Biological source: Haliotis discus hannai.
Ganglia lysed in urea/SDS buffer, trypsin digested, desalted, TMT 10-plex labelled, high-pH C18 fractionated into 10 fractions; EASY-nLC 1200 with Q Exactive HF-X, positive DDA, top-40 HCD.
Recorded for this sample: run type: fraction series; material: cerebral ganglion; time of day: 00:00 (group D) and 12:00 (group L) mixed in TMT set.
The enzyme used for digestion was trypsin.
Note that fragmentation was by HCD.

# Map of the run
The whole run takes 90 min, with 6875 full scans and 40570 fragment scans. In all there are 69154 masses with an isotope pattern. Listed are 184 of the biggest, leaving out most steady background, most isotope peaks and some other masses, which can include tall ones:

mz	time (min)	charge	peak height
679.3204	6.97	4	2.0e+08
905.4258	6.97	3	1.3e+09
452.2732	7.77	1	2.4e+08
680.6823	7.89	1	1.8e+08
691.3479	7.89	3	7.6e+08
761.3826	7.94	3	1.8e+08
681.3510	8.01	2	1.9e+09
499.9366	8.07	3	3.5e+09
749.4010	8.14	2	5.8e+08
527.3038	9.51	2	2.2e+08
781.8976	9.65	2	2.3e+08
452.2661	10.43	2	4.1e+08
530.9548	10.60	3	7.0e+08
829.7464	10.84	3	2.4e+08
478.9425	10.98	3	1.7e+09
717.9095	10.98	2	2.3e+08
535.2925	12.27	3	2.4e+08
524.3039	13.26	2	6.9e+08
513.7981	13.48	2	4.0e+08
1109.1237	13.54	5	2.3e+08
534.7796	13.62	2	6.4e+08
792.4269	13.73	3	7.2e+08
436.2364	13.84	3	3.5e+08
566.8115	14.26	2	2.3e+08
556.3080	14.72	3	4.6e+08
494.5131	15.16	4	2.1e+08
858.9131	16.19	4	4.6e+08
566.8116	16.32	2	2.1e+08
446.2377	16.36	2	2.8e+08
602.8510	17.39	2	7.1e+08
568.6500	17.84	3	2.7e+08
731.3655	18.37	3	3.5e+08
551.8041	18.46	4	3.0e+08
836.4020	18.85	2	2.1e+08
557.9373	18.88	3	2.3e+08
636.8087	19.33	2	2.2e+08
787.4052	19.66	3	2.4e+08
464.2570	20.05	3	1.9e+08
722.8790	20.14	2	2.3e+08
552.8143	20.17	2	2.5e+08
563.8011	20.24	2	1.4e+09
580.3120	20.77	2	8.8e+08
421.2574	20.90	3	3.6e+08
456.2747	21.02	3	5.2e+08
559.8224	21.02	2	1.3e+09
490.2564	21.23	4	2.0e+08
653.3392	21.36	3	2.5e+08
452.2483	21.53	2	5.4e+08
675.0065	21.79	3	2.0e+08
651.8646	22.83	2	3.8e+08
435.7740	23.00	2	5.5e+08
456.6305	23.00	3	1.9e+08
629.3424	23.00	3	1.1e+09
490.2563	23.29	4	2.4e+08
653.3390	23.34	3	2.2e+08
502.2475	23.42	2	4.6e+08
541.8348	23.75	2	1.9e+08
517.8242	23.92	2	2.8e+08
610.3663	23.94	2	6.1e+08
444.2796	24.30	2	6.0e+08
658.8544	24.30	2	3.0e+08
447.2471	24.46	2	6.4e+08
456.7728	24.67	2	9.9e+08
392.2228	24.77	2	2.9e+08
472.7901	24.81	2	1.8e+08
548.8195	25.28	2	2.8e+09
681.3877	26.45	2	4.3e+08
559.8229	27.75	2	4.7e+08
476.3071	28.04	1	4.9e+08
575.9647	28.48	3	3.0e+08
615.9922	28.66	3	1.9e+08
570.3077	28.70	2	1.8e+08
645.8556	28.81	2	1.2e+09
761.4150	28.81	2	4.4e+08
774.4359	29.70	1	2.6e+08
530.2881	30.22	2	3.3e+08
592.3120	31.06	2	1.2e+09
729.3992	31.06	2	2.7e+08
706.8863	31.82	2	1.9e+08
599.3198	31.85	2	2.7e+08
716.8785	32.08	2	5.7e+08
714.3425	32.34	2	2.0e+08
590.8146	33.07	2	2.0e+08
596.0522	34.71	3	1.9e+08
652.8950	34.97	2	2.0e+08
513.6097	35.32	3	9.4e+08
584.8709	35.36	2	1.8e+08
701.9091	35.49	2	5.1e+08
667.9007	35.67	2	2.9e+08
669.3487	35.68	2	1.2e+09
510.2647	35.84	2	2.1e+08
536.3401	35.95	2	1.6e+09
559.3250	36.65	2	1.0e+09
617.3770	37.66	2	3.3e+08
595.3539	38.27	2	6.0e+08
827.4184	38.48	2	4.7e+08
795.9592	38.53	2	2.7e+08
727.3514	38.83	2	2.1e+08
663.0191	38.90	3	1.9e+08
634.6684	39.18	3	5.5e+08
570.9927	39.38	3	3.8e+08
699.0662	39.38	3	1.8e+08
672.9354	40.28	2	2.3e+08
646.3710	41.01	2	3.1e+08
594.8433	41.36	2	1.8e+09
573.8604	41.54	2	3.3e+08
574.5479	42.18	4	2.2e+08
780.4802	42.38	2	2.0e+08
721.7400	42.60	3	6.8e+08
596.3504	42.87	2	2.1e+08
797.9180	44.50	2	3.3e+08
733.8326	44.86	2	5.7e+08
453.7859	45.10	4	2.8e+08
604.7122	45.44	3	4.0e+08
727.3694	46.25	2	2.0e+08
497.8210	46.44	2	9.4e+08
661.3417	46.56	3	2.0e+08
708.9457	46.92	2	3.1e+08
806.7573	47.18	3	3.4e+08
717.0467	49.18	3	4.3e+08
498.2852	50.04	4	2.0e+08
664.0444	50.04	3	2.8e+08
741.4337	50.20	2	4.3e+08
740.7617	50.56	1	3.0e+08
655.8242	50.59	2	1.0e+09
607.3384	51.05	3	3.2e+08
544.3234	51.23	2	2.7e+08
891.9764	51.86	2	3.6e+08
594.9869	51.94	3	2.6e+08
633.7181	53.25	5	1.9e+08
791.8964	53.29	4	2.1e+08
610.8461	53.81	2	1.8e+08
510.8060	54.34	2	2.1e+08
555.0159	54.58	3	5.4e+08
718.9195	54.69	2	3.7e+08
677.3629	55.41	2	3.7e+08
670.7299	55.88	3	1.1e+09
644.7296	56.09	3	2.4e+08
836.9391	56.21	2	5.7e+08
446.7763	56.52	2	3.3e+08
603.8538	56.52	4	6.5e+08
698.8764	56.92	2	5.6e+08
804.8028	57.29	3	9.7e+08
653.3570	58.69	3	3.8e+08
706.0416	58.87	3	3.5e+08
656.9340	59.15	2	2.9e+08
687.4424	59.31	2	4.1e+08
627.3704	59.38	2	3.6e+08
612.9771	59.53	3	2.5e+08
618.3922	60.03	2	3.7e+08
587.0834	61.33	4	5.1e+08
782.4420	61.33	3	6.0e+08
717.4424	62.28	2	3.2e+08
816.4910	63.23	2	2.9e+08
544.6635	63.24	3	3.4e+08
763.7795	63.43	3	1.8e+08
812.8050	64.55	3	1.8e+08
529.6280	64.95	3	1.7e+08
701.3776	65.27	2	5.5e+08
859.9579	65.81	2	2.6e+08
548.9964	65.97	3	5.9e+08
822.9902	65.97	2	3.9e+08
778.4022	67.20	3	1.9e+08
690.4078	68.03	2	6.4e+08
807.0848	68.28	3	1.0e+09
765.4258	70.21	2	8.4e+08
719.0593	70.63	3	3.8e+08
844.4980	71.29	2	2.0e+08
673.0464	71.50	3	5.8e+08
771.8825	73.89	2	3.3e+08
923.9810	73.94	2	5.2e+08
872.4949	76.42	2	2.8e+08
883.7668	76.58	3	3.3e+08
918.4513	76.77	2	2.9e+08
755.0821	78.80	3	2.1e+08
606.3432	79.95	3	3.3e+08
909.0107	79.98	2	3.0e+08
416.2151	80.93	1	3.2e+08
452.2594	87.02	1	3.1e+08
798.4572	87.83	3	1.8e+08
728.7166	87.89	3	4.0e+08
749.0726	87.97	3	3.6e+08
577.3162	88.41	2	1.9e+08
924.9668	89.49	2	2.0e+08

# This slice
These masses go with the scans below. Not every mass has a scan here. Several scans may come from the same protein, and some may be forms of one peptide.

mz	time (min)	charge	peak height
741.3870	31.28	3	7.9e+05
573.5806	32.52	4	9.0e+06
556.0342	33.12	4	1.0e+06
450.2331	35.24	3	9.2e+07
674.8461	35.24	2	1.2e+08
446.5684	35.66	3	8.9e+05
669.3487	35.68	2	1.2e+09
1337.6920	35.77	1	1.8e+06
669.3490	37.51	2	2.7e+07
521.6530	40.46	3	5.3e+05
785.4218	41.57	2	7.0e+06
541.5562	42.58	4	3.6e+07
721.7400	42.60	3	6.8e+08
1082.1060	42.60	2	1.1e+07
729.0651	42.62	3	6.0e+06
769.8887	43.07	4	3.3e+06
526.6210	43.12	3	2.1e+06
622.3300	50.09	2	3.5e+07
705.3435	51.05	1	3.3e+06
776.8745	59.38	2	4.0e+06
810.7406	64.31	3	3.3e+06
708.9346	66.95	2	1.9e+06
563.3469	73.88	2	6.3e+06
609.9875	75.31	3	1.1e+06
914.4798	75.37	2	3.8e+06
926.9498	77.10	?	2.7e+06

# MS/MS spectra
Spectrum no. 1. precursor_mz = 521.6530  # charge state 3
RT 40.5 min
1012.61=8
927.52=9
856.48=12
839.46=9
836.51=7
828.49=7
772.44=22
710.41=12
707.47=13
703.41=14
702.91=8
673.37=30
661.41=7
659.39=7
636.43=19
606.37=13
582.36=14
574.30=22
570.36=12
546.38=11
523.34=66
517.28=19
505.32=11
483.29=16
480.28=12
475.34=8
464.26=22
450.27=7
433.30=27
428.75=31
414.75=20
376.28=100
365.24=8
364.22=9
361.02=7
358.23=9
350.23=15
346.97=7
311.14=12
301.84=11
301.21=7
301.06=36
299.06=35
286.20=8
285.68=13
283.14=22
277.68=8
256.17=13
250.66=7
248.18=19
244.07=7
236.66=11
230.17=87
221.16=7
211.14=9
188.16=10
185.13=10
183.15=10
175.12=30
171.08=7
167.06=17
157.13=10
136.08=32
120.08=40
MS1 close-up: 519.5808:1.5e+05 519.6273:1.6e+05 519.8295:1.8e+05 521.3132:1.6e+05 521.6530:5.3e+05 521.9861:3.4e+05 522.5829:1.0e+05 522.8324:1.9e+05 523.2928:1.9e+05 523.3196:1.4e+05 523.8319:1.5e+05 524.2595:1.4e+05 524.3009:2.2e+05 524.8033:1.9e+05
Labelled peaks:
- y1, 376.28
- y2, 523.34
- y3, 636.43
- y4, 707.47
- y5, 836.51
- b2++, 250.66
- b4++, 364.22
- b5, 856.48
- b5++, 428.75
- b6, 927.52
- b6++, 464.26
- b2-NH3, 483.29
- b3-NH3, 582.36
- b4-NH3, 710.41
- b5-NH3, 839.46
- a5, 828.49
- Imm-F, 120.08
- intact tag, 230.17
Call: [TMT6plex]-RNVQEALFK[TMT6plex] (prob. 99%)
Source protein: Hemocyanin type 1 (A0A7R6RYX0, Haliotis discus)

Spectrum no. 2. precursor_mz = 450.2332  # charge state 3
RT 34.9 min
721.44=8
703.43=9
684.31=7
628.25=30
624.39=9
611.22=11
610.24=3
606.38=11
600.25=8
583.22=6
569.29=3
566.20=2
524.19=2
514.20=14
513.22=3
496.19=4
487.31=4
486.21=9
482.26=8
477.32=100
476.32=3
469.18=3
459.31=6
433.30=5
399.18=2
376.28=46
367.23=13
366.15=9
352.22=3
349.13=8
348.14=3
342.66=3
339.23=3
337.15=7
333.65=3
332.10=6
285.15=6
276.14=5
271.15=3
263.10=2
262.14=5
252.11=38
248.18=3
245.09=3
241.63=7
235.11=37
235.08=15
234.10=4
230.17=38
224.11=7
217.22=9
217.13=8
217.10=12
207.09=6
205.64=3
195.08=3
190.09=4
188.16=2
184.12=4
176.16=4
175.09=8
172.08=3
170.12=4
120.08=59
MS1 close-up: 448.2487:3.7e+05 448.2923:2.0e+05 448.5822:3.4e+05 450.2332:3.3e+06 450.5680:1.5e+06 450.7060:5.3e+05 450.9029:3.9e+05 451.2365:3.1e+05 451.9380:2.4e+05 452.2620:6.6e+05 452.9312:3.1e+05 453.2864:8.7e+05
Labelled peaks:
- y1, 376.28
- y2, 477.32
- y3, 624.39
- y4, 721.44
- b2, 263.10
- b4, 514.20
- b5, 628.25
- y2-H2O, 459.31
- y3-H2O, 606.38
- y4-H2O, 703.43
- y4-H2O++, 352.22
- b2-H2O, 245.09
- b4-H2O, 496.19
- b5-H2O, 610.24
- b5-NH3, 611.22
- a2, 235.11
- a4, 486.21
- a5, 600.25
- NH-CO internal, 224.11
- NH internal, 252.11
- NHN internal, 366.15
- FNH internal, 399.18
- FNHN internal, 513.22
- Imm-F, 120.08
- intact tag, 230.17
Call: DFNHNPFTK[TMT6plex] (prob. 99%)
Source protein: Hemocyanin type 1 (A0A7R6RYX0, Haliotis discus)

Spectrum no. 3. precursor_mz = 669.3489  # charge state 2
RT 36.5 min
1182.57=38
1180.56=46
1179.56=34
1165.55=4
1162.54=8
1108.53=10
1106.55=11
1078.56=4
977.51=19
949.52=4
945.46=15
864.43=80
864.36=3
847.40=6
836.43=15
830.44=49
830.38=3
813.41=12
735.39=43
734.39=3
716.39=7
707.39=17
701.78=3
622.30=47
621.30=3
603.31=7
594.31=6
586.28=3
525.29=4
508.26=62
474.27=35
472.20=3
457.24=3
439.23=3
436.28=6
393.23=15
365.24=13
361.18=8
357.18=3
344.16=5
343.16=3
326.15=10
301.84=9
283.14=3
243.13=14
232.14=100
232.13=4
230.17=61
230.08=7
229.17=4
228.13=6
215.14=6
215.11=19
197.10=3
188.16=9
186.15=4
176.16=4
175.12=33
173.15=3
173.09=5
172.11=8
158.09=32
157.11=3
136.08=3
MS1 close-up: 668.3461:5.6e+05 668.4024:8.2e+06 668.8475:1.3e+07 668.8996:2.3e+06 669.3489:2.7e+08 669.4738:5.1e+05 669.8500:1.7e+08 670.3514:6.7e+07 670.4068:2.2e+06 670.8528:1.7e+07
Labelled peaks:
- y1, 175.12
- y2, 232.14
- y3, 361.18
- y4, 474.27
- y5, 603.31
- y6, 716.39
- y7, 830.44
- y8, 945.46
- b1, 393.23
- b2, 508.26
- b3, 622.30
- b4, 735.39
- b5, 864.43
- b6, 977.51
- b7, 1106.55
- y1-H2O, 157.11
- y1-NH3, 158.09
- y2-NH3, 215.11
- y3-NH3, 344.16
- y4-NH3, 457.24
- y5-NH3, 586.28
- y7-NH3, 813.41
- b5-NH3, 847.40
- a1, 365.24
- a3, 594.31
- a4, 707.39
- a5, 836.43
- a6, 949.52
- a7, 1078.56
- LE-CO internal, 215.14
- NL internal, 228.13
- DN internal, 230.08
- LE internal, 243.13
- DNL internal, 343.16
- NLE internal, 357.18
- DNLE internal, 472.20
- Imm-Y, 136.08
- intact tag, 230.17
Call: [TMT6plex]-YDNLELEGR (prob. 99%)
Source protein: Hemocyanin type 1 (A0A7R6RYX0, Haliotis discus)

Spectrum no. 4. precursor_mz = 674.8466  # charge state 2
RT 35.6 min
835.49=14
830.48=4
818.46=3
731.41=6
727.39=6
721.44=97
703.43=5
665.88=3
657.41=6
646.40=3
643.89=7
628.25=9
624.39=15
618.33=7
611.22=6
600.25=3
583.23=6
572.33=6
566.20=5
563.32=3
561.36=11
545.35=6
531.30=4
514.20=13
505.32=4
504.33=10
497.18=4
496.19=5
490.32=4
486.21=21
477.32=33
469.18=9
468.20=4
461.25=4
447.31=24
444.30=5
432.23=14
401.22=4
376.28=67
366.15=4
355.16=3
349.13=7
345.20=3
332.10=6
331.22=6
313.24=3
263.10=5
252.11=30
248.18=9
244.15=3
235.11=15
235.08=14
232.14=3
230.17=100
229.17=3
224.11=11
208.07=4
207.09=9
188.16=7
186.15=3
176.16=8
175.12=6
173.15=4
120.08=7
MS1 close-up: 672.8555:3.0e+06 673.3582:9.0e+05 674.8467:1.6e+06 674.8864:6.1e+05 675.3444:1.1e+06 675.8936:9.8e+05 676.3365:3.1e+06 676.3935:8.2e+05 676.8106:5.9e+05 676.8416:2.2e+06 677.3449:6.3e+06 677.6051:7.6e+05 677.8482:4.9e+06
The same neutral mass as scan 2, at another charge. Shared peaks include scan 2's b2, b4, b5, y1, y2, y3 and y4.
Labelled peaks:
- y1, 376.28
- y2, 477.32
- y3, 624.39
- y4, 721.44
- y5, 835.49
- b2, 263.10
- b4, 514.20
- b5, 628.25
- y4-H2O, 703.43
- y5-NH3, 818.46
- b4-H2O, 496.19
- b4-NH3, 497.18
- b5-NH3, 611.22
- a2, 235.11
- a4, 486.21
- a5, 600.25
- NH-CO internal, 224.11
- NH internal, 252.11
- NHN internal, 366.15
- Imm-F, 120.08
- intact tag, 230.17
Call: DFNHNPFTK[TMT6plex] (prob. 99%)
Source protein: Hemocyanin type 1 (A0A7R6RYX0, Haliotis discus)

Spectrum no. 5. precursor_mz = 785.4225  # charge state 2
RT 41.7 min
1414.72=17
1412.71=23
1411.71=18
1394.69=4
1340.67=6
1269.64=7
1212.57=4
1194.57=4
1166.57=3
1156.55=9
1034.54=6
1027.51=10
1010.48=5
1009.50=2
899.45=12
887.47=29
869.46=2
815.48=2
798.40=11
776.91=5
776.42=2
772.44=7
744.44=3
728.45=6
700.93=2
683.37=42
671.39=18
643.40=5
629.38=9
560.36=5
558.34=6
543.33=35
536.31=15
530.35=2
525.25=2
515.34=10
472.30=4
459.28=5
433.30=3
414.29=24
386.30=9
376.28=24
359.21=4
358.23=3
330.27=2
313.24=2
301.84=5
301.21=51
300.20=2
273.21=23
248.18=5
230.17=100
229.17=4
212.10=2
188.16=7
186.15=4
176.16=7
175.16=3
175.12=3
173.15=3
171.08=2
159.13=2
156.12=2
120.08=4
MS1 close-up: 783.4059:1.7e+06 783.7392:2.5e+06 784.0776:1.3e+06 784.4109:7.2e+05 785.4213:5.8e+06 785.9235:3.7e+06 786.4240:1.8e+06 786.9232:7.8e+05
Labelled peaks:
- y1, 376.28
- y2, 536.31
- y3, 683.37
- y4, 798.40
- y5, 899.45
- y6, 1027.51
- y7, 1156.55
- y8, 1269.64
- b1, 301.21
- b2, 414.29
- b3, 543.33
- b4, 671.39
- b5, 772.44
- b6, 887.47
- b7, 1034.54
- b8, 1194.57
- y6-H2O, 1009.50
- y6-NH3, 1010.48
- b6-H2O, 869.46
- a1, 273.21
- a2, 386.30
- a3, 515.34
- a4, 643.40
- a5, 744.44
- a8, 1166.57
- p-H2O++, 776.42
- p-NH3++, 776.91
- Imm-F, 120.08
- intact tag, 230.17
Call: [TMT6plex]-ALEQTDFC[Carbamidomethyl]K[TMT6plex] (prob. 99%)
Source protein: Hemocyanin type 1 (A0A7R6RYX0, Haliotis discus)

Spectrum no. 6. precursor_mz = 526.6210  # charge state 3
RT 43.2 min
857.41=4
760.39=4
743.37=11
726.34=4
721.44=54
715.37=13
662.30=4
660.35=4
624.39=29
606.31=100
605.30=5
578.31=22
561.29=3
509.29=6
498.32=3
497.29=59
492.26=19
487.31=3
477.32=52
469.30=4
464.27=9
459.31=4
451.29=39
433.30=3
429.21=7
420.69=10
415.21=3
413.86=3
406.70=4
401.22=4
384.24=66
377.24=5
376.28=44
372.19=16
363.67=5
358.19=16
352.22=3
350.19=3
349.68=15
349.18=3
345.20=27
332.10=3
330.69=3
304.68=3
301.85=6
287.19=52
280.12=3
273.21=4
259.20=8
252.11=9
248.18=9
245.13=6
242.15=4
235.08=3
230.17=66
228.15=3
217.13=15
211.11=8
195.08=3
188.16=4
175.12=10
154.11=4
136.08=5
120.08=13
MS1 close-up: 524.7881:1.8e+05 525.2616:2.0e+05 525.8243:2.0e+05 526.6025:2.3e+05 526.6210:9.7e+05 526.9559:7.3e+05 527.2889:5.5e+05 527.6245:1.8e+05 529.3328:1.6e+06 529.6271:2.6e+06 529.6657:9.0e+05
Relative to scan 4, the neutral mass is about 229.16 Da heavier. Shared peaks include scan 4's y1, y2, y3 and y4. Shifted by that mass: scan 4's b2 to 492.26, b4 to 743.37, b5 to 857.41.
Labelled peaks:
- y1, 376.28
- y2, 477.32
- y3, 624.39
- y4, 721.44
- b1, 345.20
- b2, 492.26
- b3, 606.31
- b4, 743.37
- b4++, 372.19
- b5, 857.41
- b5++, 429.21
- y2-H2O, 459.31
- y4-H2O++, 352.22
- b4-NH3, 726.34
- b4-NH3++, 363.67
- b5-NH3++, 420.69
- a2, 464.27
- a3, 578.31
- a4, 715.37
- PF-CO internal, 217.13
- PF internal, 245.13
- NH internal, 252.11
- Imm-F, 120.08
- intact tag, 230.17
Call: [TMT6plex]-DFNHNPFTK[TMT6plex] (prob. 99%)
Source protein: Hemocyanin type 1 (A0A7R6RYX0, Haliotis discus)

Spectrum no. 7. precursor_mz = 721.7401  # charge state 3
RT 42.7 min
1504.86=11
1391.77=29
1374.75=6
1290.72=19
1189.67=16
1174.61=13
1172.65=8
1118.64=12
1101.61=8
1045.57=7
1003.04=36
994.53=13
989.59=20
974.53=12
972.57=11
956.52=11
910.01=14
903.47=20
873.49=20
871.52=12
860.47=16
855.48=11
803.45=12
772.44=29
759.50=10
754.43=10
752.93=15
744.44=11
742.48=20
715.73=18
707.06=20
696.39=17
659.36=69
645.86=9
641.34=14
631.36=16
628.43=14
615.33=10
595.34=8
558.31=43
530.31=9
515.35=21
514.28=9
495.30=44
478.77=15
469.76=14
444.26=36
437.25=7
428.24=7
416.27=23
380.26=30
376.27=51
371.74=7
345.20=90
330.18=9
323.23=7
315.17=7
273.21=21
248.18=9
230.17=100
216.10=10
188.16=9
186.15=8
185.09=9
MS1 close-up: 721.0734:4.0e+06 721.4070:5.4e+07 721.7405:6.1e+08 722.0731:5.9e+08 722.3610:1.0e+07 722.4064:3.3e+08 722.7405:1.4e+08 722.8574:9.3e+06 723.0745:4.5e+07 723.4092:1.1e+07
Labelled peaks:
- y1, 376.27
- y3++, 323.23
- y4, 759.50
- y4++, 380.26
- y6, 989.59
- y6++, 495.30
- y7, 1118.64
- y8, 1189.67
- y8++, 595.34
- y9, 1290.72
- y9++, 645.86
- y10, 1391.77
- y10++, 696.39
- y11, 1504.86
- y11++, 752.93
- y12++, 803.45
- y13++, 860.47
- y14++, 910.01
- b1, 345.20
- b2, 444.26
- b3, 558.31
- b4, 659.36
- b5, 772.44
- b6, 873.49
- b7, 974.53
- b8, 1045.57
- b9, 1174.61
- y2-NH3, 515.35
- y3-NH3, 628.43
- y4-NH3, 742.48
- y4-NH3++, 371.74
- y5-NH3, 871.52
- y6-NH3, 972.57
- y7-NH3, 1101.61
- y8-NH3, 1172.65
- y10-NH3, 1374.75
- b4-H2O, 641.34
- b5-H2O, 754.43
- b6-H2O, 855.48
- b7-H2O, 956.52
- a2, 416.27
- a3, 530.31
- a4, 631.36
- a5, 744.44
- p-H2O+++, 715.73
- NT internal, 216.10
- VNT internal, 315.17
- intact tag, 230.17
Call: [TMT6plex]-DVNTLTTAETENLRK[TMT6plex] (prob. 99%)
Source protein: Hemocyanin type 1 (A0A7R6RYX0, Haliotis discus)

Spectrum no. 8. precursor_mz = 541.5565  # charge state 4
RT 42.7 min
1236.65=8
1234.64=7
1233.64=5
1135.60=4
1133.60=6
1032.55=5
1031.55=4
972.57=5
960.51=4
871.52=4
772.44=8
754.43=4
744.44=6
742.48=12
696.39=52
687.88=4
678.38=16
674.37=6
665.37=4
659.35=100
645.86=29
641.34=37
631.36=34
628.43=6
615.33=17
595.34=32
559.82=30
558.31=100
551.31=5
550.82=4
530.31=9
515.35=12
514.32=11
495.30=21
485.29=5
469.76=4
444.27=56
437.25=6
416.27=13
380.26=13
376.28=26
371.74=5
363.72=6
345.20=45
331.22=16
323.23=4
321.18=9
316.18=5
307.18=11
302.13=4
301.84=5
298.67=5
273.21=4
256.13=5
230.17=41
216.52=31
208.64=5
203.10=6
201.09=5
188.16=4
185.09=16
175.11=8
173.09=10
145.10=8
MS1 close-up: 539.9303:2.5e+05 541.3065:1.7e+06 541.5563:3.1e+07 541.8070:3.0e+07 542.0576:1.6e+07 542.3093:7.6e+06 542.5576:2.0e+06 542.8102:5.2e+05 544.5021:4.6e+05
The same neutral mass as scan 7, in a different charge state and at about the same time. Recurring here: that scan's b5, y1, y3++, y4++, y6++, y8++, y9++ and y10++.
Labelled peaks:
- y1, 376.28
- y3++, 323.23
- y4++, 380.26
- y6++, 495.30
- y7++, 559.82
- y8++, 595.34
- y9++, 645.86
- y10++, 696.39
- b1, 345.20
- b2, 444.27
- b3, 558.31
- b4, 659.35
- b5, 772.44
- y2-NH3, 515.35
- y3-NH3, 628.43
- y4-NH3, 742.48
- y4-NH3++, 371.74
- y5-NH3, 871.52
- y6-NH3, 972.57
- y7-H2O++, 550.82
- y7-NH3++, 551.31
- b4-H2O, 641.34
- b5-H2O, 754.43
- a2, 416.27
- a3, 530.31
- a4, 631.36
- a5, 744.44
- TA-CO internal, 145.10
- TA internal, 173.09
- TT-CO internal, 175.11
- TT-H2O internal, 185.09
- AE internal, 201.09
- TT internal, 203.10
- TAE internal, 302.13
- TLT internal, 316.18
- intact tag, 230.17
Call: [TMT6plex]-DVNTLTTAETENLRK[TMT6plex] (prob. 99%)
Source protein: Hemocyanin type 1 (A0A7R6RYX0, Haliotis discus)

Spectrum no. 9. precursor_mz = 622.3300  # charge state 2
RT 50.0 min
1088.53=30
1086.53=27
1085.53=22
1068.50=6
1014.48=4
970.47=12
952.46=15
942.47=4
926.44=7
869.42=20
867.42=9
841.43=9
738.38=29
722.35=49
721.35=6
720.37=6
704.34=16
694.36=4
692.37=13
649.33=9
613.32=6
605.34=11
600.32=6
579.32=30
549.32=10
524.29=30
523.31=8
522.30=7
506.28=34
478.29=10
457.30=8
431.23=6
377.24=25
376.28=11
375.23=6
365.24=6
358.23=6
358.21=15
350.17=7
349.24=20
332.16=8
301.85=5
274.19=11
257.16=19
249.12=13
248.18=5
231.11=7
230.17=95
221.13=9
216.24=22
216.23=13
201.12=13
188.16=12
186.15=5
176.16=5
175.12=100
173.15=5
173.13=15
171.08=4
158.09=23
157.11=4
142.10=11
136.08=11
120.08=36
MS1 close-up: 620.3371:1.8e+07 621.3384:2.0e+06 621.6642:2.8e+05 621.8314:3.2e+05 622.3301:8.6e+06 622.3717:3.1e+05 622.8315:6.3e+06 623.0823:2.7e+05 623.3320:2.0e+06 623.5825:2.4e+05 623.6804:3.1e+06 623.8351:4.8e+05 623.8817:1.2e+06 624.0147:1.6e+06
Labelled peaks:
- y1, 175.12
- y2, 274.19
- y3, 375.23
- y4, 522.30
- y6, 738.38
- y7, 867.42
- b1, 377.24
- b2, 506.28
- b4, 722.35
- b5, 869.42
- b6, 970.47
- y1-H2O, 157.11
- y1-NH3, 158.09
- y2-NH3, 257.16
- y3-NH3, 358.21
- y5-H2O, 605.34
- y6-H2O, 720.37
- y6-NH3, 721.35
- b4-H2O, 704.34
- b6-H2O, 952.46
- a1, 349.24
- a2, 478.29
- a4, 694.36
- a5, 841.43
- a6, 942.47
- p-H2O++, 613.32
- TV-CO internal, 173.13
- TV internal, 201.12
- TF-CO internal, 221.13
- TF-H2O internal, 231.11
- TF internal, 249.12
- TFT-H2O internal, 332.16
- TFT internal, 350.17
- Imm-F, 120.08
- intact tag, 230.17
Call: [TMT6plex]-FEN[Deamidated]TFTVR (prob. 85%)
Source protein: Hemocyanin type 1 (A0A7R6RYX0, Haliotis discus)

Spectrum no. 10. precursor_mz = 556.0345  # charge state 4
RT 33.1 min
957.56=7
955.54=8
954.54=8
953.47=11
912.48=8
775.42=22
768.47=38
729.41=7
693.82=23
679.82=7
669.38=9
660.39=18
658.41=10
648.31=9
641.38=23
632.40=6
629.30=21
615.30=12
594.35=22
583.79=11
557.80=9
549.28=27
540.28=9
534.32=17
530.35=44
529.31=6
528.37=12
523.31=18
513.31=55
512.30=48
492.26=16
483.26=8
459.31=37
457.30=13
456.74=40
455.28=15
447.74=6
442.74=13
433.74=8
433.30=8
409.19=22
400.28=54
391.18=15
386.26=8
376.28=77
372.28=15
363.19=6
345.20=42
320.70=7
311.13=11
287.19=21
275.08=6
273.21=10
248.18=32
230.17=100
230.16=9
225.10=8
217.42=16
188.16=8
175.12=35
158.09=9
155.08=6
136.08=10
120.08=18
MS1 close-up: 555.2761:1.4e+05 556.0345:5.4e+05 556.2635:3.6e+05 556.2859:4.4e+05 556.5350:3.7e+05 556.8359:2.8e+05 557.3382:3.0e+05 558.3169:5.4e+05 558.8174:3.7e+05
Labelled peaks:
- y1, 376.28
- y2, 523.31
- y3, 594.35
- b1, 287.19
- b2, 400.28
- b4, 660.39
- b5, 775.42
- b6, 912.48
- b6++, 456.74
- b7++, 492.26
- b8++, 549.28
- b9++, 629.30
- b10++, 693.82
- y2-CH4SO, 459.31
- y3-CH4SO, 530.35
- y4-CH4SO, 658.41
- b6-H2O++, 447.74
- b7-H2O++, 483.26
- b8-H2O++, 540.28
- a2, 372.28
- a4, 632.40
- Imm-Y, 136.08
- intact tag, 230.17
Call: [TMT6plex]-GLPYN[Deamidated]HANC[Carbamidomethyl]EIQAM[Oxidation]K[TMT6plex] (prob. 99%)
Source protein: Hemocyanin type 1 (A0A7R6RYX0, Haliotis discus)

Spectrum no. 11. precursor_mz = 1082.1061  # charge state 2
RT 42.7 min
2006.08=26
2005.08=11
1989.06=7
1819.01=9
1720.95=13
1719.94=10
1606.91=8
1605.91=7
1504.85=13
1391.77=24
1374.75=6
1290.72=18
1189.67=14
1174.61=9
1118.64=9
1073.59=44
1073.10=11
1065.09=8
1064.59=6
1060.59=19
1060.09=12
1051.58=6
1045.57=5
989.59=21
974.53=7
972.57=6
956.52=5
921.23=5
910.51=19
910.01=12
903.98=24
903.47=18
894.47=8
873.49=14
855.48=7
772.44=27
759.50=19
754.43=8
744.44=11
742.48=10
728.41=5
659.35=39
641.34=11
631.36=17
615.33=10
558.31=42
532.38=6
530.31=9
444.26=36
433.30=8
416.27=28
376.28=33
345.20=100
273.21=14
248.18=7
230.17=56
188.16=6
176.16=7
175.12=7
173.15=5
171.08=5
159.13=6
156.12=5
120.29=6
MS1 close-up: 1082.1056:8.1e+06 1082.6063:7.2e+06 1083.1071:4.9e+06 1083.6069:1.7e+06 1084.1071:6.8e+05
Same neutral mass as scan 8, in a different charge state and at about the same time. Shared peaks include that scan's b1, b2, b3, b4, b5 and y1.
Labelled peaks:
- y1, 376.28
- y2, 532.38
- y4, 759.50
- y6, 989.59
- y7, 1118.64
- y8, 1189.67
- y9, 1290.72
- y10, 1391.77
- y11, 1504.85
- y12, 1605.91
- y13, 1719.94
- y14, 1819.01
- y14++, 910.01
- b1, 345.20
- b2, 444.26
- b3, 558.31
- b4, 659.35
- b5, 772.44
- b6, 873.49
- b7, 974.53
- b8, 1045.57
- b9, 1174.61
- b14++, 894.47
- y4-NH3, 742.48
- y6-NH3, 972.57
- y10-NH3, 1374.75
- b4-H2O, 641.34
- b5-H2O, 754.43
- b6-H2O, 855.48
- b7-H2O, 956.52
- a2, 416.27
- a3, 530.31
- a4, 631.36
- a5, 744.44
- p-H2O++, 1073.10
- p-NH3++, 1073.59
- intact tag, 230.17
- y14++ M+1, 910.51
- y12 M+1, 1606.91
- y13 M+1, 1720.95
Call: [TMT6plex]-DVNTLTTAETENLRK[TMT6plex] (prob. 99%)
Source protein: Hemocyanin type 1 (A0A7R6RYX0, Haliotis discus)

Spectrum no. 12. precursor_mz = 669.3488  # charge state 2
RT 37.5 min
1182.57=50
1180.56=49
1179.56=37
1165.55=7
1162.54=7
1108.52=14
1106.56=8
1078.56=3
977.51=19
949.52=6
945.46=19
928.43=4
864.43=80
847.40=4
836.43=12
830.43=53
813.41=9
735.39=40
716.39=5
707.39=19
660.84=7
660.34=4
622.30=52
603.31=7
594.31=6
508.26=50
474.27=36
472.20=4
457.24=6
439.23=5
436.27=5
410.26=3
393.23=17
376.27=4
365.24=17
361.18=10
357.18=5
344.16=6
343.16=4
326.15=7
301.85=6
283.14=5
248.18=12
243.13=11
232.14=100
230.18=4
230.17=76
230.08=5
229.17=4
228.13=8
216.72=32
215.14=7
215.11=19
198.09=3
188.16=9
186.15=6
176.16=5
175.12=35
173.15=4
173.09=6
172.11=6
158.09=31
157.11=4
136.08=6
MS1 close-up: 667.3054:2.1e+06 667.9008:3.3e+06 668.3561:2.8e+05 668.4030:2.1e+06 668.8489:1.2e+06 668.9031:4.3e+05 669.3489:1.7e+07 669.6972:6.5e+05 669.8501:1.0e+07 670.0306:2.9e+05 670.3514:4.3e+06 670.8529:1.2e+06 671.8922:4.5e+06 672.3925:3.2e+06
Same precursor as scan 3. Recurring here: that scan's y1, y2, y3, y4, y5, y6, y7 and y8.
Labelled peaks:
- y1, 175.12
- y2, 232.14
- y3, 361.18
- y4, 474.27
- y5, 603.31
- y6, 716.39
- y7, 830.43
- y8, 945.46
- b1, 393.23
- b2, 508.26
- b3, 622.30
- b4, 735.39
- b5, 864.43
- b6, 977.51
- b7, 1106.56
- y1-H2O, 157.11
- y1-NH3, 158.09
- y2-NH3, 215.11
- y3-NH3, 344.16
- y4-NH3, 457.24
- y7-NH3, 813.41
- y8-NH3, 928.43
- b5-NH3, 847.40
- a1, 365.24
- a3, 594.31
- a4, 707.39
- a5, 836.43
- a6, 949.52
- a7, 1078.56
- p-H2O++, 660.34
- p-NH3++, 660.84
- LE-CO internal, 215.14
- NL internal, 228.13
- DN internal, 230.08
- LE internal, 243.13
- DNL internal, 343.16
- NLE internal, 357.18
- DNLE internal, 472.20
- Imm-Y, 136.08
- intact tag, 230.17
Call: [TMT6plex]-YDNLELEGR (prob. 99%)
Source protein: Hemocyanin type 1 (A0A7R6RYX0, Haliotis discus)

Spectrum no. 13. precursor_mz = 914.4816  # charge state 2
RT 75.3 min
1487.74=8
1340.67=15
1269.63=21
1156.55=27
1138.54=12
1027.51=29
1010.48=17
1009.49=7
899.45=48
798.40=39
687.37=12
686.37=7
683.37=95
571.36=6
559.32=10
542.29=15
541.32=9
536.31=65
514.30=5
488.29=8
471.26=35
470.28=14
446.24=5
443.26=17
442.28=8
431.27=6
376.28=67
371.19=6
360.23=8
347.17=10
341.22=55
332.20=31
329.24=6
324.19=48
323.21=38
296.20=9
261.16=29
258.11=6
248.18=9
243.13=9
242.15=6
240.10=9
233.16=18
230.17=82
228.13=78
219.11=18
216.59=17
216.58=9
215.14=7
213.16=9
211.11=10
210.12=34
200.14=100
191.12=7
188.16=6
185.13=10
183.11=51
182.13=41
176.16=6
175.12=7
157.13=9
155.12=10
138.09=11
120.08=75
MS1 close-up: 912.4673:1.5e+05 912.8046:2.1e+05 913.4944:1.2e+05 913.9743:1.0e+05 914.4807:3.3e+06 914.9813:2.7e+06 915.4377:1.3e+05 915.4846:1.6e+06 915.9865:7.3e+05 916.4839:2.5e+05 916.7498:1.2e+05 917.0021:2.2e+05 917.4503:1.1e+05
Compared with scan 5, the neutral mass is about 258.12 Da heavier. Recurring here: that scan's y1, y2, y3, y4, y5, y6, y7 and y8. Shifted by that mass: scan 5's b1 to 559.32 (b5 here).
Labelled peaks:
- y1, 376.28
- y2, 536.31
- y3, 683.37
- y4, 798.40
- y5, 899.45
- y6, 1027.51
- y7, 1156.55
- y8, 1269.63
- y9, 1340.67
- y10, 1487.74
- b2, 228.13
- b3, 341.22
- b4, 488.29
- b5, 559.32
- y6-H2O, 1009.49
- y6-NH3, 1010.48
- y7-H2O, 1138.54
- b2-H2O, 210.12
- b2-NH3, 211.11
- b3-H2O, 323.21
- b3-NH3, 324.19
- b4-H2O, 470.28
- b4-NH3, 471.26
- b5-H2O, 541.32
- b5-NH3, 542.29
- a2, 200.14
- AL-CO internal, 157.13
- AL internal, 185.13
- FA-CO internal, 191.12
- VL internal, 213.16
- LE-CO internal, 215.14
- FA internal, 219.11
- LF-CO internal, 233.16
- EQ-H2O internal, 240.10
- LE internal, 243.13
- EQ internal, 258.11
- LF internal, 261.16
- LFA internal, 332.20
- VLF internal, 360.23
- LEQ internal, 371.19
- VLFA internal, 431.27
- Imm-F, 120.08
- intact tag, 230.17
Call: QVLFALEQTDFC[Carbamidomethyl]K[TMT6plex] (prob. 99%)
Source protein: Hemocyanin type 1 (A0A7R6RYX0, Haliotis discus)

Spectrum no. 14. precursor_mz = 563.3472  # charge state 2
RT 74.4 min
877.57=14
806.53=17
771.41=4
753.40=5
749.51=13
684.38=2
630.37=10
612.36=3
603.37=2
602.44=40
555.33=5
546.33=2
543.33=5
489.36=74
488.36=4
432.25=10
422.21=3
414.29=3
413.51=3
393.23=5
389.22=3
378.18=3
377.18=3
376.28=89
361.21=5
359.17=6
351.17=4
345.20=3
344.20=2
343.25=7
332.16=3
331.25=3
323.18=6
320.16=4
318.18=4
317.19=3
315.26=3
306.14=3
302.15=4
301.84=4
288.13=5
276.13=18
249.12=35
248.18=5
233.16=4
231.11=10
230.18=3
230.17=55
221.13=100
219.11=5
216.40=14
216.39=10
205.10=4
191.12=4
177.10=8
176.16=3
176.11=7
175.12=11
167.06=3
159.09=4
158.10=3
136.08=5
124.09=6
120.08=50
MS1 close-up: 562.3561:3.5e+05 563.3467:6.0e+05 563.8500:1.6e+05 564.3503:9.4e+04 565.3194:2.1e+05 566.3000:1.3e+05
Labelled peaks:
- y1, 376.28
- y2, 489.36
- y3, 602.44
- y4, 749.51
- y5, 806.53
- y6, 877.57
- b2, 249.12
- b3, 320.16
- b4, 377.18
- b2-H2O, 231.11
- b3-H2O, 302.15
- b4-H2O, 359.17
- a2, 221.13
- GF-CO internal, 177.10
- FA-CO internal, 191.12
- GF internal, 205.10
- FA internal, 219.11
- FAG internal, 276.13
- GFL internal, 318.18
- AGFL internal, 389.22
- Imm-F, 120.08
- intact tag, 230.17
Call: TFAGFLLK[TMT6plex] (prob. 99%)
Source protein: Hemocyanin type 1 (A0A7R6RYX0, Haliotis discus)

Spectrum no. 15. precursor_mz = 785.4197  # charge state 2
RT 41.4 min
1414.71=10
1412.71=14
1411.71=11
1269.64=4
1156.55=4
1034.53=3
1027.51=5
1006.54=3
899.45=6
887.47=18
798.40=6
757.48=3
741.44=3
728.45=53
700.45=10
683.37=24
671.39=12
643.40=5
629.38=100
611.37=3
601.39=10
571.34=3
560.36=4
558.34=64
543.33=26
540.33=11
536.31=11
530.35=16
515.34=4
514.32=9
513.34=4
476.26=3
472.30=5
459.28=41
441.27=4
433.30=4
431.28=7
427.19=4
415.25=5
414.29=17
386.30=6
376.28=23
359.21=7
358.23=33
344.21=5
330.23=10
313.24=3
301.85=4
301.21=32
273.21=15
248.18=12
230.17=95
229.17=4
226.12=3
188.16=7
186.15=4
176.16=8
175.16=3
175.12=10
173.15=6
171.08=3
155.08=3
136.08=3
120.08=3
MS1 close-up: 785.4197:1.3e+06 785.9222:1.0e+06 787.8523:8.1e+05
Same precursor as scan 5 and at about the same time. The peaks in common include scan 5's y1, y2, y3, y4, y5, y6, y7 and y8.
Labelled peaks:
- y1, 376.28
- y2, 536.31
- y3, 683.37
- y4, 798.40
- y5, 899.45
- y6, 1027.51
- y7, 1156.55
- y8, 1269.64
- b1, 301.21
- b2, 414.29
- b3, 543.33
- b4, 671.39
- b6, 887.47
- b7, 1034.53
- a1, 273.21
- a2, 386.30
- a3, 515.34
- a4, 643.40
- a7, 1006.54
- Imm-F, 120.08
- intact tag, 230.17
Call: [TMT6plex]-ALEQTDFC[Carbamidomethyl]K[TMT6plex] (prob. 99%)
Source protein: Hemocyanin type 1 (A0A7R6RYX0, Haliotis discus)

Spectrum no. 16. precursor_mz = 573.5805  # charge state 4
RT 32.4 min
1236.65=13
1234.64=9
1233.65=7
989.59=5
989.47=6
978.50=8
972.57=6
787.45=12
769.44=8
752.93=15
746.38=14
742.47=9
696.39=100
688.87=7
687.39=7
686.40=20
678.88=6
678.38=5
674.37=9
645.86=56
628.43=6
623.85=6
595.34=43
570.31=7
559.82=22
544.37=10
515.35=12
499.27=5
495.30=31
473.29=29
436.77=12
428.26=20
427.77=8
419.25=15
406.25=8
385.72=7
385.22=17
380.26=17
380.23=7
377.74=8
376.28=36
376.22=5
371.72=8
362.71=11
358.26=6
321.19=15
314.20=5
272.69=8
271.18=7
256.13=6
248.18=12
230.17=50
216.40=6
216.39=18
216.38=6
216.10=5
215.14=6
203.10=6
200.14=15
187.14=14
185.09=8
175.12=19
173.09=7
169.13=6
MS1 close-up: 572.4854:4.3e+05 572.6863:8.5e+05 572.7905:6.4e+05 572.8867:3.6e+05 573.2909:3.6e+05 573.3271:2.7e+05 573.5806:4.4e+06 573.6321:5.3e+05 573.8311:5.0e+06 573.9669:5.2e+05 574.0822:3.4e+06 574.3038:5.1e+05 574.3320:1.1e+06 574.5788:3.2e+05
Against scan 7, the neutral mass is about 128.09 Da heavier. The peaks in common include scan 7's y1, y4++, y6, y6++, y8++, y9++, y10++ and y11++. Shifted by that mass: scan 7's b1 to 473.29 (b2 here), b3 to 686.40 (b4 here), b4 to 787.45 (b5 here).
Labelled peaks:
- y1, 376.28
- y4++, 380.26
- y6, 989.59
- y6++, 495.30
- y7++, 559.82
- y8++, 595.34
- y9++, 645.86
- y10++, 696.39
- y11++, 752.93
- b2, 473.29
- b4, 686.40
- b5, 787.45
- y1-H2O, 358.26
- y2-NH3, 515.35
- y3-NH3, 628.43
- y4-NH3, 742.47
- y6-NH3, 972.57
- y10-H2O++, 687.39
- b5-H2O, 769.44
- b5-H2O++, 385.22
- b5-NH3++, 385.72
- a3, 544.37
- TA internal, 173.09
- TT-H2O internal, 185.09
- TL-CO internal, 187.14
- TT internal, 203.10
- TL internal, 215.14
- NT internal, 216.10
- intact tag, 230.17
Call: K[TMT6plex]DVNTLTTAETENLRK[TMT6plex] (prob. 98%)
Source protein: Hemocyanin type 1 (A0A7R6RYX0, Haliotis discus)

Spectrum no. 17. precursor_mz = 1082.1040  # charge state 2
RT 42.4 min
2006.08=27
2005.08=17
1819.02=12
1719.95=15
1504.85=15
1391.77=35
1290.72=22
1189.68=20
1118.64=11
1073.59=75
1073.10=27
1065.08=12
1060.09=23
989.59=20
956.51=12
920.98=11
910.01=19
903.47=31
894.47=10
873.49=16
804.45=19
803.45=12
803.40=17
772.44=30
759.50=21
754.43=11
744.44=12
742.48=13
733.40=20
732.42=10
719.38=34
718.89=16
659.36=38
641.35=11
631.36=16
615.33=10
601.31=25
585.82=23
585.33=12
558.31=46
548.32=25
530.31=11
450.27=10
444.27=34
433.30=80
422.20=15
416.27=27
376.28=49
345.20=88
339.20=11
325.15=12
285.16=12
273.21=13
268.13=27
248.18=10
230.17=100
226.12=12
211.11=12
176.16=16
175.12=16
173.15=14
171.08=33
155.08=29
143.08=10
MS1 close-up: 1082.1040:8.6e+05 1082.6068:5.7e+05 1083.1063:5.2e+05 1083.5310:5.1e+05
The same neutral mass as scan 8, in a different charge state and at about the same time. Shared peaks include that scan's b1, b2, b3, b4, b5 and y1.
Labelled peaks:
- y1, 376.28
- y4, 759.50
- y6, 989.59
- y7, 1118.64
- y8, 1189.68
- y9, 1290.72
- y10, 1391.77
- y11, 1504.85
- y12++, 803.45
- y13, 1719.95
- y14, 1819.02
- y14++, 910.01
- b1, 345.20
- b2, 444.27
- b3, 558.31
- b4, 659.36
- b5, 772.44
- b6, 873.49
- b14++, 894.47
- y4-NH3, 742.48
- b4-H2O, 641.35
- b5-H2O, 754.43
- a2, 416.27
- a3, 530.31
- a4, 631.36
- a5, 744.44
- p-H2O++, 1073.10
- p-NH3++, 1073.59
- intact tag, 230.17
Call: [TMT6plex]-DVNTLTTAETENLRK[TMT6plex] (prob. 99%)
Source protein: Hemocyanin type 1 (A0A7R6RYX0, Haliotis discus)

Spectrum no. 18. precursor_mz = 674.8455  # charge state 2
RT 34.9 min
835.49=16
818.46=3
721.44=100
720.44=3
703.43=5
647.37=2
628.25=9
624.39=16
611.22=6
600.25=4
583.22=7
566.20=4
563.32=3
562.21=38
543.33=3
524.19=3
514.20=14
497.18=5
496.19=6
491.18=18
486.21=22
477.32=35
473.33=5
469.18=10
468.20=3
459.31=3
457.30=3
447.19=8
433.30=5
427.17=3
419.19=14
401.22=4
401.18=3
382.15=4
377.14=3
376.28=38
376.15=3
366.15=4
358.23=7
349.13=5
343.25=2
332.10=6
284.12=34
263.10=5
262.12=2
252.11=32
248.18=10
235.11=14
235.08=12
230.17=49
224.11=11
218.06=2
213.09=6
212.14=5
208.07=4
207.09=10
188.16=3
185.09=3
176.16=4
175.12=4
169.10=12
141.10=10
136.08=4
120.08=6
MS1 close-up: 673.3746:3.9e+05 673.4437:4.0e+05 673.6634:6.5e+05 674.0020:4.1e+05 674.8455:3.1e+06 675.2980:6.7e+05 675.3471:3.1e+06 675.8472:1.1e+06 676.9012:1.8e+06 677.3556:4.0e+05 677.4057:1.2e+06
Same neutral mass as scan 2, in a different charge state and at about the same time. Shared peaks include scan 2's b2, b4, b5, y1, y2, y3 and y4.
Labelled peaks:
- y1, 376.28
- y2, 477.32
- y3, 624.39
- y4, 721.44
- y5, 835.49
- b2, 263.10
- b3, 377.14
- b4, 514.20
- b5, 628.25
- y2-H2O, 459.31
- y4-H2O, 703.43
- y5-NH3, 818.46
- b4-H2O, 496.19
- b4-NH3, 497.18
- b5-NH3, 611.22
- a2, 235.11
- a4, 486.21
- a5, 600.25
- NH-CO internal, 224.11
- NH internal, 252.11
- FN internal, 262.12
- NHN internal, 366.15
- Imm-F, 120.08
- intact tag, 230.17
Call: DFNHNPFTK[TMT6plex] (prob. 99%)
Source protein: Hemocyanin type 1 (A0A7R6RYX0, Haliotis discus)

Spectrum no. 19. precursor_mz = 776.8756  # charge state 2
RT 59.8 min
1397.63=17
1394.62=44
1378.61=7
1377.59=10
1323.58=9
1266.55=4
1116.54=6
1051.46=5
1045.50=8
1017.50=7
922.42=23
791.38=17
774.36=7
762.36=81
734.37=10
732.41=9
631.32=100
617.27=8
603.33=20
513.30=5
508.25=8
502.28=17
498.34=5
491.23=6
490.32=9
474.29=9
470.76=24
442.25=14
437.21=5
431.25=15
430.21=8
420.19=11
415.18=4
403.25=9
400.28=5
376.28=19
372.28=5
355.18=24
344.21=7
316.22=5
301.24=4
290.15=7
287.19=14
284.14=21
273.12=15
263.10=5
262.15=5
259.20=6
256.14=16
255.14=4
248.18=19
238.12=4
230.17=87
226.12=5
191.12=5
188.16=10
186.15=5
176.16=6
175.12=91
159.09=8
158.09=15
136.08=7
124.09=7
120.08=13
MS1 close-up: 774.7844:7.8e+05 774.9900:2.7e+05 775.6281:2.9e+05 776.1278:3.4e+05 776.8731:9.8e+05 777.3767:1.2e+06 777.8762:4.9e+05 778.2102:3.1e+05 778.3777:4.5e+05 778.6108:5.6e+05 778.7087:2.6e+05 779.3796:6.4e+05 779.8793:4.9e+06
Labelled peaks:
- y1, 175.12
- y2, 290.15
- y3, 437.21
- y4, 508.25
- y6, 791.38
- y7, 922.42
- y8, 1051.46
- y11, 1266.55
- b1, 287.19
- b2, 344.21
- b3, 431.25
- b4, 502.28
- b5, 631.32
- b6, 762.36
- b8, 1045.50
- b9, 1116.54
- y1-NH3, 158.09
- y2-NH3, 273.12
- y3-NH3, 420.19
- y4-NH3, 491.23
- y6-NH3, 774.36
- a1, 259.20
- a2, 316.22
- a3, 403.25
- a4, 474.29
- a5, 603.33
- a6, 734.37
- a8, 1017.50
- PW-CO internal, 256.14
- FD internal, 263.10
- PW internal, 284.14
- PWA internal, 355.18
- MPW internal, 415.18
- PWAFD internal, 617.27
- Imm-F, 120.08
- Imm-W, 159.09
- intact tag, 230.17
Call: [TMT6plex]-GGSAEMPWAFDR (prob. 99%)
Source protein: Hemocyanin type 1 (A0A7R6RYX0, Haliotis discus)

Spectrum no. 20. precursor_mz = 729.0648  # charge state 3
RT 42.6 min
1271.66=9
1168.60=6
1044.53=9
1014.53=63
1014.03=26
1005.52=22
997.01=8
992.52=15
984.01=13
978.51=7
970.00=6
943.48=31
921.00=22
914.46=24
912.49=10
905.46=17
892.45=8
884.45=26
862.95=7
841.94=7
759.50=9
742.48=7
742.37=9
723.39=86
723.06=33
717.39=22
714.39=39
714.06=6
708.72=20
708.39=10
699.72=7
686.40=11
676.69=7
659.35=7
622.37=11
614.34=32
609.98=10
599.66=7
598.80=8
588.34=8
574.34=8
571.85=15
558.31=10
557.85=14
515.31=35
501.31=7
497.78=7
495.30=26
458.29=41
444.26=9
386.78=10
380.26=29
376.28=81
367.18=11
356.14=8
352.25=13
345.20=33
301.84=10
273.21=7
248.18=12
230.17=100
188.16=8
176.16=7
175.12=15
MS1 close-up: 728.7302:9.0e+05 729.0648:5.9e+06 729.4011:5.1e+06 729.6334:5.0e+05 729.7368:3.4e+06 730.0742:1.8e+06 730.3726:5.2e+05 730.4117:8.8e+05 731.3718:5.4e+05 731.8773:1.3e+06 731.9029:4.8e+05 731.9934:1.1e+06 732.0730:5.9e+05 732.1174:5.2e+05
Compared with scan 7, this peptide measures about 21.97 Da heavier. Recurring here: scan 7's b1, b2, b3, b4, y1, y4, y4++ and y6++. Moved by the same mass, divided by the ion's charge: that scan's y14++ to 921.00.
Labelled peaks:
- y1, 376.28
- y4, 759.50
- y4++, 380.26
- y6++, 495.30
- y14++, 921.00
- y14+++, 614.34
- b1, 345.20
- b2, 444.26
- b3, 558.31
- b4, 659.35
- b14++, 905.46
- y4-NH3, 742.48
- y13-NH3++, 862.95
- y14-NH3++, 912.49
- p-H2O+++, 723.06
- p-NH3+++, 723.39
- intact tag, 230.17
Call: [TMT6plex]-DVNTLTTAETENLRK[TMT6plex] and a sodium ion in place of a proton (+21.982 Da), position not fixed by the fragments (prob. 90%)
Source protein: Hemocyanin type 1 (A0A7R6RYX0, Haliotis discus)

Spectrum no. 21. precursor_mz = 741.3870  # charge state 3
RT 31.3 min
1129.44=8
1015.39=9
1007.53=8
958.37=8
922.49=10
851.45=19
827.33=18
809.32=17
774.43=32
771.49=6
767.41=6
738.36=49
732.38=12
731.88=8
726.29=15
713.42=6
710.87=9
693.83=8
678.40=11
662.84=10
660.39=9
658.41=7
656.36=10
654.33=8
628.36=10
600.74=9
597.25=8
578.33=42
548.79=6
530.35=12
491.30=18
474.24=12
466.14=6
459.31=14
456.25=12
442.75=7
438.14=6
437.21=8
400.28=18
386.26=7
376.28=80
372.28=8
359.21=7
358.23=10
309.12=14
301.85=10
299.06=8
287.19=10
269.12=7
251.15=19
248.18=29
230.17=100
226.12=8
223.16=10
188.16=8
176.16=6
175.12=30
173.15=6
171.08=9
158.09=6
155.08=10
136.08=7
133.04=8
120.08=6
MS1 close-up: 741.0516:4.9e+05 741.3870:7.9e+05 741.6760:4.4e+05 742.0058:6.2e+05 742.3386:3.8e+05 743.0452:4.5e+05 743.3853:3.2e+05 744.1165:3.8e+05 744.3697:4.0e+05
Labelled peaks:
- y1, 376.28
- b1, 287.19
- b2, 400.28
- b4, 660.39
- b5, 774.43
- b6++, 456.25
- b8++, 548.79
- y2-CH4SO, 459.31
- y3-CH4SO, 530.35
- y4-CH4SO, 658.41
- y5-CH4SO, 771.49
- a2, 372.28
- Imm-C(cam), 133.04
- Imm-Y, 136.08
- intact tag, 230.17
Call: [TMT6plex]-GLPYNHANC[Carbamidomethyl]EIQAM[Oxidation]K[TMT6plex] via the M+2 peak (prob. 98%)
Source protein: Hemocyanin type 1 (A0A7R6RYX0, Haliotis discus)

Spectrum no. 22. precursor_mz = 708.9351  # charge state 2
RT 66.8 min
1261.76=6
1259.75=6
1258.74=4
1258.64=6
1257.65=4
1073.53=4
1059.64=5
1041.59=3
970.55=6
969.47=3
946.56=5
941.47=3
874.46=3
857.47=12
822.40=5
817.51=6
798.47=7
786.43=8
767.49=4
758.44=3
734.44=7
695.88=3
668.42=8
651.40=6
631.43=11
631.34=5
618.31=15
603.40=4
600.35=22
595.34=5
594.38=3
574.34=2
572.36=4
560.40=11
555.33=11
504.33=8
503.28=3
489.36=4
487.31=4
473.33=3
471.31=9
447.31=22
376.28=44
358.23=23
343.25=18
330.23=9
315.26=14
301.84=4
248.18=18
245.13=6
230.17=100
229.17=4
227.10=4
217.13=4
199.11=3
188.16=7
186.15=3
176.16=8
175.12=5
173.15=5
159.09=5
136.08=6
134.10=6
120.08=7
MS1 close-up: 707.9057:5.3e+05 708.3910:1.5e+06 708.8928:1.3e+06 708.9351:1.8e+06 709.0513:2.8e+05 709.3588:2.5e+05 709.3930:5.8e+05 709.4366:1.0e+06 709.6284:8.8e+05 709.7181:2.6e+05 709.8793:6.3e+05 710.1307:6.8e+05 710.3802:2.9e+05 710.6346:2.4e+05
Labelled peaks:
- y1, 376.28
- y2, 447.31
- y3, 560.40
- y4, 631.43
- y5, 817.51
- y6, 946.56
- y7, 1059.64
- b1, 358.23
- b2, 471.31
- b3, 600.35
- b4, 786.43
- b5, 857.47
- b6, 970.55
- b7, 1041.59
- a1, 330.23
- a3, 572.36
- a4, 758.44
- Imm-W, 159.09
- intact tag, 230.17
Call: [TMT6plex]-QLEWALAK[TMT6plex] (prob. 99%)
Source protein: Hemocyanin type 1 (A0A7R6RYX0, Haliotis discus)

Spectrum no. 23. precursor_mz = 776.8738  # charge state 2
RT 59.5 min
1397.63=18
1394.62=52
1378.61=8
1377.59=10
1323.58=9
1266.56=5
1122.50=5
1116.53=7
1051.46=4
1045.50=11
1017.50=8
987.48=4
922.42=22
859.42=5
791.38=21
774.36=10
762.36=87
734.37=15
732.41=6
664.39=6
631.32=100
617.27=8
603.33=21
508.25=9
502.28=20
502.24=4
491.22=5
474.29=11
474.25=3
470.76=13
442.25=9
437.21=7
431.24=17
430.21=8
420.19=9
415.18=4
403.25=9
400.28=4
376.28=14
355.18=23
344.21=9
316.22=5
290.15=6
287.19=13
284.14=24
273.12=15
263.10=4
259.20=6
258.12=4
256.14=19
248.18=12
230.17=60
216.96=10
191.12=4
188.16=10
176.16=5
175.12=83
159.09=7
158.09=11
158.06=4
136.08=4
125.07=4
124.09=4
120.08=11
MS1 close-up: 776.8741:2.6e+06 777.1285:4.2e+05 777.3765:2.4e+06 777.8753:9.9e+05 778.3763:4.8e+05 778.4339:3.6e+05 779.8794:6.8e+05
Same precursor as scan 19 and at about the same time. Shared peaks include that scan's y1, y2, y3, y4, y6, y7, y8 and y11.
Labelled peaks:
- y1, 175.12
- y2, 290.15
- y3, 437.21
- y4, 508.25
- y6, 791.38
- y7, 922.42
- y8, 1051.46
- y9, 1122.50
- y11, 1266.56
- b1, 287.19
- b2, 344.21
- b3, 431.24
- b4, 502.28
- b5, 631.32
- b6, 762.36
- b7, 859.42
- b8, 1045.50
- b9, 1116.53
- y1-NH3, 158.09
- y2-NH3, 273.12
- y3-NH3, 420.19
- y4-NH3, 491.22
- y6-NH3, 774.36
- a1, 259.20
- a2, 316.22
- a3, 403.25
- a4, 474.29
- a5, 603.33
- a6, 734.37
- a8, 1017.50
- PW-CO internal, 256.14
- WA internal, 258.12
- FD internal, 263.10
- PW internal, 284.14
- PWA internal, 355.18
- MPW internal, 415.18
- PWAF internal, 502.24
- PWAFD internal, 617.27
- Imm-F, 120.08
- Imm-W, 159.09
- intact tag, 230.17
Call: [TMT6plex]-GGSAEMPWAFDR (prob. 99%)
Source protein: Hemocyanin type 1 (A0A7R6RYX0, Haliotis discus)

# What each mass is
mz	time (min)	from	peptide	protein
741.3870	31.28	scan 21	[TMT6plex]-GLPYNHANC[Carbamidomethyl]EIQAM[Oxidation]K[TMT6plex] via the M+2 peak	Hemocyanin type 1 (A0A7R6RYX0)
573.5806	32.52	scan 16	K[TMT6plex]DVNTLTTAETENLRK[TMT6plex]	Hemocyanin type 1 (A0A7R6RYX0)
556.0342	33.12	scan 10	[TMT6plex]-GLPYN[Deamidated]HANC[Carbamidomethyl]EIQAM[Oxidation]K[TMT6plex]	Hemocyanin type 1 (A0A7R6RYX0)
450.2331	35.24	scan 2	DFNHNPFTK[TMT6plex]	Hemocyanin type 1 (A0A7R6RYX0)
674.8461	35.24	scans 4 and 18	DFNHNPFTK[TMT6plex]	Hemocyanin type 1 (A0A7R6RYX0)
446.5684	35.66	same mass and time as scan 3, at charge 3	[TMT6plex]-YDNLELEGR	Hemocyanin type 1 (A0A7R6RYX0)
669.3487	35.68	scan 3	[TMT6plex]-YDNLELEGR	Hemocyanin type 1 (A0A7R6RYX0)
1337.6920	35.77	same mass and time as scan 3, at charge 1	[TMT6plex]-YDNLELEGR	Hemocyanin type 1 (A0A7R6RYX0)
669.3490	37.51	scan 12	[TMT6plex]-YDNLELEGR	Hemocyanin type 1 (A0A7R6RYX0)
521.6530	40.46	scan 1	[TMT6plex]-RNVQEALFK[TMT6plex]	Hemocyanin type 1 (A0A7R6RYX0)
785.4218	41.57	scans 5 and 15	[TMT6plex]-ALEQTDFC[Carbamidomethyl]K[TMT6plex]	Hemocyanin type 1 (A0A7R6RYX0)
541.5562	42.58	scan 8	[TMT6plex]-DVNTLTTAETENLRK[TMT6plex]	Hemocyanin type 1 (A0A7R6RYX0)
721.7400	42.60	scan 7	[TMT6plex]-DVNTLTTAETENLRK[TMT6plex]	Hemocyanin type 1 (A0A7R6RYX0)
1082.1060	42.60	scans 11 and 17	[TMT6plex]-DVNTLTTAETENLRK[TMT6plex]	Hemocyanin type 1 (A0A7R6RYX0)
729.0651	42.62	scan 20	[TMT6plex]-DVNTLTTAETENLRK[TMT6plex], carrying a sodium ion in place of a proton (+21.982 Da) at an undetermined site	Hemocyanin type 1 (A0A7R6RYX0)
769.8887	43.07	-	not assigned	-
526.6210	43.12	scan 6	[TMT6plex]-DFNHNPFTK[TMT6plex]	Hemocyanin type 1 (A0A7R6RYX0)
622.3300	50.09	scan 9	[TMT6plex]-FEN[Deamidated]TFTVR	Hemocyanin type 1 (A0A7R6RYX0)
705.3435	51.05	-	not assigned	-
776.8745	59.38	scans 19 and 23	[TMT6plex]-GGSAEMPWAFDR	Hemocyanin type 1 (A0A7R6RYX0)
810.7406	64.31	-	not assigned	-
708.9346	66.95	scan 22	[TMT6plex]-QLEWALAK[TMT6plex]	Hemocyanin type 1 (A0A7R6RYX0)
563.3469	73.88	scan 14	TFAGFLLK[TMT6plex]	Hemocyanin type 1 (A0A7R6RYX0)
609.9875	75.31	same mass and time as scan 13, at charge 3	QVLFALEQTDFC[Carbamidomethyl]K[TMT6plex]	Hemocyanin type 1 (A0A7R6RYX0)
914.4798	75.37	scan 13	QVLFALEQTDFC[Carbamidomethyl]K[TMT6plex]	Hemocyanin type 1 (A0A7R6RYX0)
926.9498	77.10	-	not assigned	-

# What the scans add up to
- Scans 1, 2, 3, 4, 5, 6, 7, 8, 9, 10, 11, 12, 13, 14, 15, 16, 17, 18, 19, 20, 21, 22 and 23: 12 peptides of Hemocyanin type 1 (A0A7R6RYX0, Haliotis discus). These scans cover residues 1966-1974, 1992-1999, 2028-2039, 2175-2182, 2230-2245, 2351-2359, 2525-2540, 2668-2680 and 2738-2752 of its 3420 residues.